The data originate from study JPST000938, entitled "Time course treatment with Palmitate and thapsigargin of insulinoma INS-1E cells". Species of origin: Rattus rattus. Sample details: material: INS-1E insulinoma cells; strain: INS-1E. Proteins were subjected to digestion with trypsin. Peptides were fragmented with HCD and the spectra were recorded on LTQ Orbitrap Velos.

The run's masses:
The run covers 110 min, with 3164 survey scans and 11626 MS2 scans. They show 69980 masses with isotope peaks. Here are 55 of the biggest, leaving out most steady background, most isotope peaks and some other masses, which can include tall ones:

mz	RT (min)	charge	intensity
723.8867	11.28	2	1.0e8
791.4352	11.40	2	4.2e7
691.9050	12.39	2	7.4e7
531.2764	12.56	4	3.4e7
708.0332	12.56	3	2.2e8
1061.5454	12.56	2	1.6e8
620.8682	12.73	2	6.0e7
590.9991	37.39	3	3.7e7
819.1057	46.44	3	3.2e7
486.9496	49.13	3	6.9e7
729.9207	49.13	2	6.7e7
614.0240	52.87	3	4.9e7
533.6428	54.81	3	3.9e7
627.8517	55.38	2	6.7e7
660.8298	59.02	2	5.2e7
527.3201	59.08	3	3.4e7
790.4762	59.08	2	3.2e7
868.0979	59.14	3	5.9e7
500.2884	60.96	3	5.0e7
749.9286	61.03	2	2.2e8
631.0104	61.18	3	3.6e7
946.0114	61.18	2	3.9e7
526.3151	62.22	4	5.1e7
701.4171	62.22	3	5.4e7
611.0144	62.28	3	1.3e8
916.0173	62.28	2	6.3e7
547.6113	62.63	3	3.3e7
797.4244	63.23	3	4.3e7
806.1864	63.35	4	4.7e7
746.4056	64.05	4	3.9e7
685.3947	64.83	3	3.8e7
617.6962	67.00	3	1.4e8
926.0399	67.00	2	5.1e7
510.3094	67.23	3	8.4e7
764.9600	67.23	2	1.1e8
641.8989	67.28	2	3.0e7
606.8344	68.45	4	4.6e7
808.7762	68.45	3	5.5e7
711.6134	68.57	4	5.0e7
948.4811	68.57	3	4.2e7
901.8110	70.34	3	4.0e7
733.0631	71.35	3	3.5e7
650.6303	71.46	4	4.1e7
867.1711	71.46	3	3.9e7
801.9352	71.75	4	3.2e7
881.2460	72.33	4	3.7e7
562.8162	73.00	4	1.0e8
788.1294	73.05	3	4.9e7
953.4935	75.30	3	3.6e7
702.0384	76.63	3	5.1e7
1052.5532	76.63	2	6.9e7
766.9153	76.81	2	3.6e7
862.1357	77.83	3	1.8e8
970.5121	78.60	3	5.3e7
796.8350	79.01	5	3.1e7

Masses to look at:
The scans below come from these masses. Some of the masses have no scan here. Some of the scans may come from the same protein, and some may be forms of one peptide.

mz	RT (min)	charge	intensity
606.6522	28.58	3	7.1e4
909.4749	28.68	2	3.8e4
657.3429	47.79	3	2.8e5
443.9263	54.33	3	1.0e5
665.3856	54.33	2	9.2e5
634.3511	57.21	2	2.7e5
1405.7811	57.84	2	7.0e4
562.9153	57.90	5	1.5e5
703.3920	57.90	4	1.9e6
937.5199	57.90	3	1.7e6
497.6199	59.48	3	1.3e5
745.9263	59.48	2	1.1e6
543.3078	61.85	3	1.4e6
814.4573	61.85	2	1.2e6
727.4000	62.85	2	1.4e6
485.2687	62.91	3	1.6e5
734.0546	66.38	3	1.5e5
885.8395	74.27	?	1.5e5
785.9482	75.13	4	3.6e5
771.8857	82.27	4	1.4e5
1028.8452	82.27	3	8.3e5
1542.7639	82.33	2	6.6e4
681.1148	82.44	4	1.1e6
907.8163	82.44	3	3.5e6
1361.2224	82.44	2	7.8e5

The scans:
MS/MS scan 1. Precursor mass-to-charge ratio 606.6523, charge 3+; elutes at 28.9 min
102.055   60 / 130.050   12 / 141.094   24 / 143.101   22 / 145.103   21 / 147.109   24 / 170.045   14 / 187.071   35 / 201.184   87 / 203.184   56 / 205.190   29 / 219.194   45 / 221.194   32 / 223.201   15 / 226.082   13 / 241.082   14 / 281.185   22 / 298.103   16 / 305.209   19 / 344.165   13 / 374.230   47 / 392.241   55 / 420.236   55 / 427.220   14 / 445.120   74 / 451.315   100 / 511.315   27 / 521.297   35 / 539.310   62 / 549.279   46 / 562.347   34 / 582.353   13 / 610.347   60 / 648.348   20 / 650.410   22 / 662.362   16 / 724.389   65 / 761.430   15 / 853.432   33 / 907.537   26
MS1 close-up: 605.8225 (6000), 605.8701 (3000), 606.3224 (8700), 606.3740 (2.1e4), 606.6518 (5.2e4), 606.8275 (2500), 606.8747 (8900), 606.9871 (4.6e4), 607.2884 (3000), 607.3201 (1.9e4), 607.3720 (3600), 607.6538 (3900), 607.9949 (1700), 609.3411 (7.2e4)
Peak labels: y(1) +K[iTRAQ8plex] 451.32, y(3) +AQ 650.41, y(9)^3+ 427.22, b(1) +[iTRAQ8plex]-S 392.24, b(2) +F 539.31, b(3) +A 610.35, b(4) +N 724.39, b(5) +E 853.43, y(2)-17 562.35, b(2)-18 521.30, a(2) 511.32, a(3) 582.35, immonium E 102.06, cleaved tag 305.21
Possible sequences:
1. [iTRAQ8plex]-SFANEEGEAQK[iTRAQ8plex]	0.99
Protein: Antigen peptide transporter 1 (Tap1, P36370, Rattus norvegicus)

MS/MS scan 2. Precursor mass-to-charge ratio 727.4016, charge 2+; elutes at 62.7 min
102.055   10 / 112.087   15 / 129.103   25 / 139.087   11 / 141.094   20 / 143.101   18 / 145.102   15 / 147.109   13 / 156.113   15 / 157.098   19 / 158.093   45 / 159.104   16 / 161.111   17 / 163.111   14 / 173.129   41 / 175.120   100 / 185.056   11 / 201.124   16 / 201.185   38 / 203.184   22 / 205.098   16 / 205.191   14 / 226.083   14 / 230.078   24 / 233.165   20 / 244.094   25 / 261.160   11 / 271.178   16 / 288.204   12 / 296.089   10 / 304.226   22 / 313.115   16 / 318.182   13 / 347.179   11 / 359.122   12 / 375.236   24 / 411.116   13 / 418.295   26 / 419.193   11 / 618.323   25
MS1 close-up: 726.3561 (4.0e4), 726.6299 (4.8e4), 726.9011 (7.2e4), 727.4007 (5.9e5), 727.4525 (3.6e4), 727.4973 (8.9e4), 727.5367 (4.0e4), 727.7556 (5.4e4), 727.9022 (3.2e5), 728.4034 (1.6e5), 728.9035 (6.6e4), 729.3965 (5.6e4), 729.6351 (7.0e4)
Peak labels: y(1) +R 175.12, y(2) +L 288.20, y(3) +S 375.24, y(5) +NE 618.32, b(1) +[iTRAQ8plex]-L 418.30, y(1)-17 158.09, y(2)-17 271.18, internal DNE 359.12, internal FGVD 419.19, immonium E 102.06, immonium R-17 112.09
Possible sequences:
1. [iTRAQ8plex]-LFGVDNESLR	0.99
Protein: Ac2-233 (Igtp, Q7TPJ1, Rattus norvegicus)

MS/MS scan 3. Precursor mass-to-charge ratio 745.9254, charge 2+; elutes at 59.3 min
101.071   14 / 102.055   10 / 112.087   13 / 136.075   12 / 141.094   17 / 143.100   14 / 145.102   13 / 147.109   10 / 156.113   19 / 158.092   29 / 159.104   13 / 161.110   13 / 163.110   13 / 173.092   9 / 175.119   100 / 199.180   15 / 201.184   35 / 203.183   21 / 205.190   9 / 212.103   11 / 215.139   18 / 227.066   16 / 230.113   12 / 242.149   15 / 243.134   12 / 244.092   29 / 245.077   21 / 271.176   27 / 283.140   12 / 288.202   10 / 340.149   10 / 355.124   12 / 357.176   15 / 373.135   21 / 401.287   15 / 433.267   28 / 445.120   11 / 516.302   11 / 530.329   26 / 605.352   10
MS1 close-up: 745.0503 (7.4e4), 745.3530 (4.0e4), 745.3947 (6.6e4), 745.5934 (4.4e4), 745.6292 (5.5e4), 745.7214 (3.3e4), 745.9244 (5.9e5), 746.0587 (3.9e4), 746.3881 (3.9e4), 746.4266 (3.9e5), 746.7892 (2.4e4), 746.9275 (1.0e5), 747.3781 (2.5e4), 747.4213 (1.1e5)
Peak labels: y(1) +R 175.12, y(2) +L 288.20, y(3) +L 401.29, y(4) +E 530.33, b(1) +[iTRAQ8plex]-Q 433.27, b(3) +TA 605.35, y(1)-17 158.09, y(2)-17 271.18, b(2)-18 516.30, internal QDE-18 355.12, internal LQD 357.18, internal QDE 373.14, immonium Q 101.07, immonium E 102.06, immonium R-17 112.09
Possible sequences:
1. [iTRAQ8plex]-QTALQDELLR	0.99
Protein: Thyroid hormone receptor interactor 11 (Trip11, A0A8I5ZKA2, Rattus norvegicus)

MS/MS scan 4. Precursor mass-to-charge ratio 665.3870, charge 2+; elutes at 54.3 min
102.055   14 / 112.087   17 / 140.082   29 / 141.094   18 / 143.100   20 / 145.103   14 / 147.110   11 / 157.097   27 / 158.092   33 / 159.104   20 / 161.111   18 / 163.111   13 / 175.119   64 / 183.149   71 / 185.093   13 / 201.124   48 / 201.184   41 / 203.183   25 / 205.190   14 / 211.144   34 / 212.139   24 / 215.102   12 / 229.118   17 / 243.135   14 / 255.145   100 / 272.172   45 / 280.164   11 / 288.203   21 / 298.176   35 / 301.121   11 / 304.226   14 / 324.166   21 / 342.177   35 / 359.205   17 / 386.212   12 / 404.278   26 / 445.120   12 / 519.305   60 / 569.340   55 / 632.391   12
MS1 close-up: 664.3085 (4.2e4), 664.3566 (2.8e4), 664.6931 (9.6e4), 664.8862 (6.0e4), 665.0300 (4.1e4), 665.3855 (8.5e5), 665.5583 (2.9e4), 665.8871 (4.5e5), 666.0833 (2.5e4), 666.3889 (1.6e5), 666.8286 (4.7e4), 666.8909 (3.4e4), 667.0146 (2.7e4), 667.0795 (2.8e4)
Peak labels: y(1) +R 175.12, y(2) +P 272.17, y(3) +S 359.21, y(5) +PI 569.34, b(1) +[iTRAQ8plex]-V 404.28, b(2) +D 519.31, b(3) +L 632.39, y(1)-17 158.09, y(2)-17 255.15, y(3)-17 342.18, internal SP-28 157.10, internal PI-28 183.15, internal SP 185.09, internal IS 201.12, internal PI 211.14, internal DL 229.12, internal LE 243.14, internal PIS-18 280.16, internal PIS 298.18, immonium E 102.06, immonium R-17 112.09
Possible sequences:
1. [iTRAQ8plex]-VDLEPISPR	0.99
Protein: NCK-associated protein 5-like (Nckap5l, A0A0G2K5W1, Rattus norvegicus)

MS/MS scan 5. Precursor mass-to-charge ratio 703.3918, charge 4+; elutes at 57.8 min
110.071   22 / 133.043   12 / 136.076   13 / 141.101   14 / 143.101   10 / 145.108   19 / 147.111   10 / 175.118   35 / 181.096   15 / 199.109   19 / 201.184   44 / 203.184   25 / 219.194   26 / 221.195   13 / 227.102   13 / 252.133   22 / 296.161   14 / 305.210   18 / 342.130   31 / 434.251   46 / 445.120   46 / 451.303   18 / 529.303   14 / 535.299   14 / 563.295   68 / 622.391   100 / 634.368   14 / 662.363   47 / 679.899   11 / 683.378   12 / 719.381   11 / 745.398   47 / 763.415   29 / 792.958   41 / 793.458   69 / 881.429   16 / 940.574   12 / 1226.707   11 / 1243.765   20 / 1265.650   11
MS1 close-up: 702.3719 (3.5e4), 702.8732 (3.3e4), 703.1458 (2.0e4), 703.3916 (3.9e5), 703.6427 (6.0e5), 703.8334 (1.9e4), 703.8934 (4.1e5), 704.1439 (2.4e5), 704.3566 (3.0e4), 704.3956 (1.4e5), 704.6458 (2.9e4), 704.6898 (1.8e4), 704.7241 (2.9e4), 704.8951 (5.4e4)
Peak labels: y(1) +R 175.12, y(8) 1243.77, y(8)^2+ 622.39, y(9)^2+ +D 679.90, y(11)^2+ +PE 792.96, y(16)^3+ 683.38, b(1) +[iTRAQ8plex]-E 434.25, b(2) +E 563.30, b(3) +V 662.36, b(4) +T 763.42, y(8)-17 1226.71, b(4)-18 745.40, a(2) 535.30, a(3) 634.37, internal TP-18 181.10, internal TP 199.11, internal PE 227.10, internal TPP 296.16, internal PED 342.13, cleaved tag 305.21, y(11)^2+ M+1 793.46
Possible sequences:
1. [iTRAQ8plex]-EEVTPPTPAPEDPAQLK[iTRAQ8plex]NLR	0.90
Protein: Protein LYRIC (Mtdh, Q9Z1W6, Rattus norvegicus)

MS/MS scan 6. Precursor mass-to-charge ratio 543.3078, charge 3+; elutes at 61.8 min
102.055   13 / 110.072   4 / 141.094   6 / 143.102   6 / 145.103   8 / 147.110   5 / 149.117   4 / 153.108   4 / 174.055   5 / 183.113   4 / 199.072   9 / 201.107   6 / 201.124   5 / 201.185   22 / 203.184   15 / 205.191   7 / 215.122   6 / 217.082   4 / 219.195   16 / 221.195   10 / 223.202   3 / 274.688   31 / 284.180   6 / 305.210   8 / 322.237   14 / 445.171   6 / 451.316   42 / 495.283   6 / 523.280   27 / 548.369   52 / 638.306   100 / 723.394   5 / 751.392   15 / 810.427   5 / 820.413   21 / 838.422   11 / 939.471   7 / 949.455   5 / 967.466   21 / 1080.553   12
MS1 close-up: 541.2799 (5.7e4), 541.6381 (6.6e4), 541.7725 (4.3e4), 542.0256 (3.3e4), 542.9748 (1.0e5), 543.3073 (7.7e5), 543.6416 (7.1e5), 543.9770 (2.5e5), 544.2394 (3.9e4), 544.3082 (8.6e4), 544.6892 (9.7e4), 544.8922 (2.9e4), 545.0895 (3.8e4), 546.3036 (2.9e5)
Peak labels: y(1) +K[iTRAQ8plex] 451.32, y(2) +P 548.37, y(2)^2+ 274.69, b(1) +[iTRAQ8plex]-W[Dioxidation] 523.28, b(2) +D 638.31, b(3) +L 751.39, b(4) +S 838.42, b(5) +E 967.47, b(6) +L 1080.55, b(4)-18 820.41, b(5)-18 949.46, a(1) 495.28, a(3) 723.39, a(4) 810.43, a(5) 939.47, internal LS-18 183.11, internal SE-18 199.07, internal LS 201.12, internal SE 217.08, immonium E 102.06, cleaved tag 305.21
Possible sequences:
1. [iTRAQ8plex]-W[Dioxidation]DLSELPK[iTRAQ8plex]	0.90
Protein: RNA helicase (Ddx17, A6HSS3, Rattus norvegicus)

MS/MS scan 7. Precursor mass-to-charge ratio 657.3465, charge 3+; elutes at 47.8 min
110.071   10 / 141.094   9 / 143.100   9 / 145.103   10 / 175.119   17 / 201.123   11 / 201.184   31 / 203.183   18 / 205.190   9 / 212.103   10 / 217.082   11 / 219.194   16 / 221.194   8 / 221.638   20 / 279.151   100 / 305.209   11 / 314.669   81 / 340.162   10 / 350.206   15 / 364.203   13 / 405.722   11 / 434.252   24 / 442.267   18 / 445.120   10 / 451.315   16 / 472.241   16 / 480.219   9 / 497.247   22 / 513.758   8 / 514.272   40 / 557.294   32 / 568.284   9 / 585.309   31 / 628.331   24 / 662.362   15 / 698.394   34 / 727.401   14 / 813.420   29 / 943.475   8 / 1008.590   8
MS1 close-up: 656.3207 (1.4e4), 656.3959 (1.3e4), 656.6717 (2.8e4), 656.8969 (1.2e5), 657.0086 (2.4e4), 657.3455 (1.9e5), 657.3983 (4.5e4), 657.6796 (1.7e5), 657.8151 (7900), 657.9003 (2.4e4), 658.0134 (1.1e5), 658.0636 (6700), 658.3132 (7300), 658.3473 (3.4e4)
Peak labels: y(1) +R 175.12, y(4) +PNQ 514.27, y(5) +A 585.31, y(6) +I 698.39, y(7) +D 813.42, b(1) +[iTRAQ8plex]-H 442.27, b(1)^2+ 221.64, b(2) +D 557.29, b(2)^2+ 279.15, b(3) +A 628.33, b(3)^2+ 314.67, b(4) +V 727.40, b(4)^2+ 364.20, b(6) +TD 943.48, b(6)^2+ 472.24, y(4)-17 497.25, y(5)-17 568.28, b(5)-18^2+ 405.72, b(7)-18^2+ 513.76, internal VT 201.12, internal PN 212.10, internal TD 217.08, internal PNQ 340.16, immonium H 110.07, cleaved tag 305.21
Possible sequences:
1. [iTRAQ8plex]-HDAVTDTIDIAPNQR	0.99
Protein: Activin receptor type-1B (Acvr1b, P80202, Rattus norvegicus)

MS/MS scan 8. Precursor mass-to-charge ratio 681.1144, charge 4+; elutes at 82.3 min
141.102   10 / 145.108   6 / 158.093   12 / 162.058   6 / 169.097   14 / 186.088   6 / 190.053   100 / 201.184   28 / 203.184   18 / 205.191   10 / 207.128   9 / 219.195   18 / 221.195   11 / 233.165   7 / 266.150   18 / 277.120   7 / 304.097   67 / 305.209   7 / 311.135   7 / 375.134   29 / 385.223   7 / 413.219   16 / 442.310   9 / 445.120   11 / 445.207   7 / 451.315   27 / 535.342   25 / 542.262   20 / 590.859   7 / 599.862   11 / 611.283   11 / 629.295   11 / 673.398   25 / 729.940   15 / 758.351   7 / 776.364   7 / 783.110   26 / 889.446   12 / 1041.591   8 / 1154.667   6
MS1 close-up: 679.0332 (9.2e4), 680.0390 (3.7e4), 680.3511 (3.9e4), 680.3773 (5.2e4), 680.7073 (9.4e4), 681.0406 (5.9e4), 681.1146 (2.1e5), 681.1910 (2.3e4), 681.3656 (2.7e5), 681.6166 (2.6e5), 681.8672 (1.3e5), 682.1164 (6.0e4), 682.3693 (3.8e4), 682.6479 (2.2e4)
Peak labels: y(1) +K[iTRAQ8plex] 451.32, y(2)^2+ +K[iTRAQ8plex] 442.31, y(4)^2+ +GE 535.34, y(5)^2+ +E 599.86, y(6)^2+ +F 673.40, y(7)^2+ +L 729.94, y(12)^2+ 1041.59, y(15)^3+ +PPA 783.11, b(1) +[Acetyl]-M[Oxidation] 190.05, b(2) +N 304.10, b(3) +A 375.13, y(5)-18^2+ 590.86, b(3)-64 311.14, a(1) 162.06, internal AP-28 141.10, internal NA-28 158.09, internal AP 169.10, internal NA 186.09, internal APP 266.15, internal FE 277.12, internal PPAF 413.22, internal PAFE 445.21, internal PPAFE 542.26, internal PPAFES 629.30, cleaved tag 305.21
Possible sequences:
1. [Acetyl]-M[Oxidation]NAPPAFESFLLFEGEK[iTRAQ8plex]K[iTRAQ8plex]	0.99
Protein: Polymerase (RNA) II (DNA directed) polypeptide J (Predicted) (Polr2j, A6J085, Rattus norvegicus)

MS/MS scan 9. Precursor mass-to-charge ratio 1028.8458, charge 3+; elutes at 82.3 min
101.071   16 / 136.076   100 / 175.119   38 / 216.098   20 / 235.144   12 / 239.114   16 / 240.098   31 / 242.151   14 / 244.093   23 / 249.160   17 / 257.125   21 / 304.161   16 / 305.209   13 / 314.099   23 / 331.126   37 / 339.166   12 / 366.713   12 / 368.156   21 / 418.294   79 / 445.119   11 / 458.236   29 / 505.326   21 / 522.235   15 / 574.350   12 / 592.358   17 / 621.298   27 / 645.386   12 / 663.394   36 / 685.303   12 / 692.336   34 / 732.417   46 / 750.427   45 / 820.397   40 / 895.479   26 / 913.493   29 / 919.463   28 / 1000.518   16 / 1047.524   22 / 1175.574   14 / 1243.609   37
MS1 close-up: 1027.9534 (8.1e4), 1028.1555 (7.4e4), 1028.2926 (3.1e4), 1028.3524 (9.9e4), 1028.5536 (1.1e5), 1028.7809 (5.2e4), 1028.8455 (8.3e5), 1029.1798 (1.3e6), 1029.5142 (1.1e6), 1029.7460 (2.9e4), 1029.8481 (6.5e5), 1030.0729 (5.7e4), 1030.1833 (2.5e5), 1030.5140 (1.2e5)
Peak labels: y(1) +R 175.12, y(2) +E 304.16, y(4) +AM[Oxidation] 522.24, y(5) +Y 685.30, b(1) +[iTRAQ8plex]-I 418.29, b(2) +S 505.33, b(3) +S 592.36, b(4) +A 663.39, b(5) +S 750.43, b(6) +Y 913.49, b(7) +S 1000.52, b(9) +QD 1243.61, y(4)-64 458.24, y(5)-64 621.30, y(6)-64 692.34, y(7)-64 820.40, y(8)-64 919.46, y(9)-64 1047.52, y(10)-64 1175.57, b(3)-18 574.35, b(4)-18 645.39, b(5)-18 732.42, b(6)-18 895.48, internal SQ 216.10, internal LQ 242.15, internal QD 244.09, internal QQ 257.13, internal SQD 331.13, immonium Q 101.07, immonium Y 136.08, cleaved tag 305.21
Possible sequences:
1. [iTRAQ8plex]-ISSASYSQDVVYLQQQVQAYAM[Oxidation]ER	0.99
Protein: Thyroid hormone receptor interactor 11 (Trip11, A0A8I5ZKA2, Rattus norvegicus)

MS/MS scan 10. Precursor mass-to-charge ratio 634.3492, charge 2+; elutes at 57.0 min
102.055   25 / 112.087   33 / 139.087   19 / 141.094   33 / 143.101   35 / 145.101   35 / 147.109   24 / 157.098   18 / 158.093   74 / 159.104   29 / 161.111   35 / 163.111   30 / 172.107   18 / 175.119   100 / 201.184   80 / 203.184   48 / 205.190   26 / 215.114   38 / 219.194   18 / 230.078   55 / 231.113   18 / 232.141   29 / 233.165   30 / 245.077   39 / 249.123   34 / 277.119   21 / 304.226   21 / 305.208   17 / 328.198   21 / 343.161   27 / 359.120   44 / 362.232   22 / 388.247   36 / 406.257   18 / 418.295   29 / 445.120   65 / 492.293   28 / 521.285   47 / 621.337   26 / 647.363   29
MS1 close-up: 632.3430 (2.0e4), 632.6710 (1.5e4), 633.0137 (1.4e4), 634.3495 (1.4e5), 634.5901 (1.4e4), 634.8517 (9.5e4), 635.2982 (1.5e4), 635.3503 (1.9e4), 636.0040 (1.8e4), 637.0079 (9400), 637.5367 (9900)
Peak labels: y(1) +R 175.12, y(2) +G 232.14, y(4) +FL 492.29, y(5) +E 621.34, b(1) +[iTRAQ8plex]-L 418.30, b(3) +ND 647.36, y(1)-17 158.09, y(2)-17 215.11, y(3)-17 328.20, internal NDE 359.12, immonium E 102.06, immonium R-17 112.09, cleaved tag 305.21
Possible sequences:
1. [iTRAQ8plex]-LNDEFLGR	0.99
Protein: AT-rich interactive domain-containing protein 4A (Arid4a, A0A0G2K094, Rattus norvegicus)

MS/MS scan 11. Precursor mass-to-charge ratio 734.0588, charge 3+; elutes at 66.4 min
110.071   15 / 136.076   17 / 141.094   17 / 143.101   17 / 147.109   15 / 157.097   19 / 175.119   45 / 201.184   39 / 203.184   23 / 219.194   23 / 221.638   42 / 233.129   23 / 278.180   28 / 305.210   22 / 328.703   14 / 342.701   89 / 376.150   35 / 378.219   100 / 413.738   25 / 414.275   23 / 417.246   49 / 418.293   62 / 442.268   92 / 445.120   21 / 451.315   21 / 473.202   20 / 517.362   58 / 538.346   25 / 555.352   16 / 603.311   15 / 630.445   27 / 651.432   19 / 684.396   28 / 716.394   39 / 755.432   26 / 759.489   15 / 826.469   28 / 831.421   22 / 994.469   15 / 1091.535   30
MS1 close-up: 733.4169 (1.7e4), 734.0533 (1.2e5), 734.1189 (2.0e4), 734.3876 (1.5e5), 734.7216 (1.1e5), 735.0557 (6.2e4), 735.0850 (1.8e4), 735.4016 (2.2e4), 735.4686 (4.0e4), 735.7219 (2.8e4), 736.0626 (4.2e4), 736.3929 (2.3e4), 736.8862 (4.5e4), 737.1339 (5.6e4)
Peak labels: y(1) +R 175.12, y(3) +LE 417.25, y(5) +AD 603.31, y(6) +I 716.39, y(7) +D 831.42, y(8) +Y 994.47, y(9) +P 1091.54, b(1) +[iTRAQ8plex]-H 442.27, b(1)^2+ 221.64, b(2) +L 555.35, b(2)^2+ 278.18, b(3) +E 684.40, b(3)^2+ 342.70, b(4) +A 755.43, b(4)^2+ 378.22, b(5) +A 826.47, b(5)^2+ 413.74, a(1) 414.28, internal PYD 376.15, internal PPYD 473.20, immonium H 110.07, immonium Y 136.08, cleaved tag 305.21
Possible sequences:
1. [iTRAQ8plex]-HLEAAVSPPYDIADLER	0.99
Protein: Ac2-233 (Igtp, Q7TPJ1, Rattus norvegicus)

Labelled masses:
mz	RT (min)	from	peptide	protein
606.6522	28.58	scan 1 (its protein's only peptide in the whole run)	[iTRAQ8plex]-SFANEEGEAQK[iTRAQ8plex]	Tap1 (rests on one peptide)
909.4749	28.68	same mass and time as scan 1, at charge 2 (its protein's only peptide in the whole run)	[iTRAQ8plex]-SFANEEGEAQK[iTRAQ8plex]	Tap1 (rests on one peptide)
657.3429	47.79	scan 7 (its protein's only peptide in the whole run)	[iTRAQ8plex]-HDAVTDTIDIAPNQR	Acvr1b (rests on one peptide)
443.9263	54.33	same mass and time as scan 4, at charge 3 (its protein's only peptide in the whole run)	[iTRAQ8plex]-VDLEPISPR	Nckap5l (rests on one peptide)
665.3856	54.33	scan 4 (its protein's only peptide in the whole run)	[iTRAQ8plex]-VDLEPISPR	Nckap5l (rests on one peptide)
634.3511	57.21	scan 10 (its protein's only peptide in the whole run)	[iTRAQ8plex]-LNDEFLGR	Arid4a (rests on one peptide)
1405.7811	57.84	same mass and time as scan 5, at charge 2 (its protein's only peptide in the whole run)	[iTRAQ8plex]-EEVTPPTPAPEDPAQLK[iTRAQ8plex]NLR	Mtdh (rests on one peptide)
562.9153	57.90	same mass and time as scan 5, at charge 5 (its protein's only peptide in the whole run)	[iTRAQ8plex]-EEVTPPTPAPEDPAQLK[iTRAQ8plex]NLR	Mtdh (rests on one peptide)
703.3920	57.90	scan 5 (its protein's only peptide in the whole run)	[iTRAQ8plex]-EEVTPPTPAPEDPAQLK[iTRAQ8plex]NLR	Mtdh (rests on one peptide)
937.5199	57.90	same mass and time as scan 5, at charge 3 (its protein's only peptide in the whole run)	[iTRAQ8plex]-EEVTPPTPAPEDPAQLK[iTRAQ8plex]NLR	Mtdh (rests on one peptide)
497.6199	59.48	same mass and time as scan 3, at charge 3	[iTRAQ8plex]-QTALQDELLR	Trip11
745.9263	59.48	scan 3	[iTRAQ8plex]-QTALQDELLR	Trip11
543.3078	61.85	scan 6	[iTRAQ8plex]-W[Dioxidation]DLSELPK[iTRAQ8plex]	Ddx17
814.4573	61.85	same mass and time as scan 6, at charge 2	[iTRAQ8plex]-W[Dioxidation]DLSELPK[iTRAQ8plex]	Ddx17
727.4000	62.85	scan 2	[iTRAQ8plex]-LFGVDNESLR	Igtp
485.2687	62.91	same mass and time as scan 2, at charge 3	[iTRAQ8plex]-LFGVDNESLR	Igtp
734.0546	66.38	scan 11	[iTRAQ8plex]-HLEAAVSPPYDIADLER	Igtp
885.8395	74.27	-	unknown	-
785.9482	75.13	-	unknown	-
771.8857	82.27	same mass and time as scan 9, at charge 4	[iTRAQ8plex]-ISSASYSQDVVYLQQQVQAYAM[Oxidation]ER	Trip11
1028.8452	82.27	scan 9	[iTRAQ8plex]-ISSASYSQDVVYLQQQVQAYAM[Oxidation]ER	Trip11
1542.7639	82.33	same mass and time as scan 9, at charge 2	[iTRAQ8plex]-ISSASYSQDVVYLQQQVQAYAM[Oxidation]ER	Trip11
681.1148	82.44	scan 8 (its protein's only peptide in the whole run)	[Acetyl]-M[Oxidation]NAPPAFESFLLFEGEK[iTRAQ8plex]K[iTRAQ8plex]	Polr2j (rests on one peptide)
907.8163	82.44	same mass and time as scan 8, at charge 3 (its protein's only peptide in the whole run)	[Acetyl]-M[Oxidation]NAPPAFESFLLFEGEK[iTRAQ8plex]K[iTRAQ8plex]	Polr2j (rests on one peptide)
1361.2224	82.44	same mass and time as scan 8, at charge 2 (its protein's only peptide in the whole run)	[Acetyl]-M[Oxidation]NAPPAFESFLLFEGEK[iTRAQ8plex]K[iTRAQ8plex]	Polr2j (rests on one peptide)

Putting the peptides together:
- Scans 2 and 11: 2 peptides of Ac2-233 (Igtp, Q7TPJ1, Rattus norvegicus). These scans cover residues 805-821 and 829-838 of its 1431 residues.
- Scans 3 and 9: 2 peptides of Thyroid hormone receptor interactor 11 (Trip11, A0A8I5ZKA2, Rattus norvegicus). These scans cover residues 114-123 and 1035-1058 of its 1914 residues.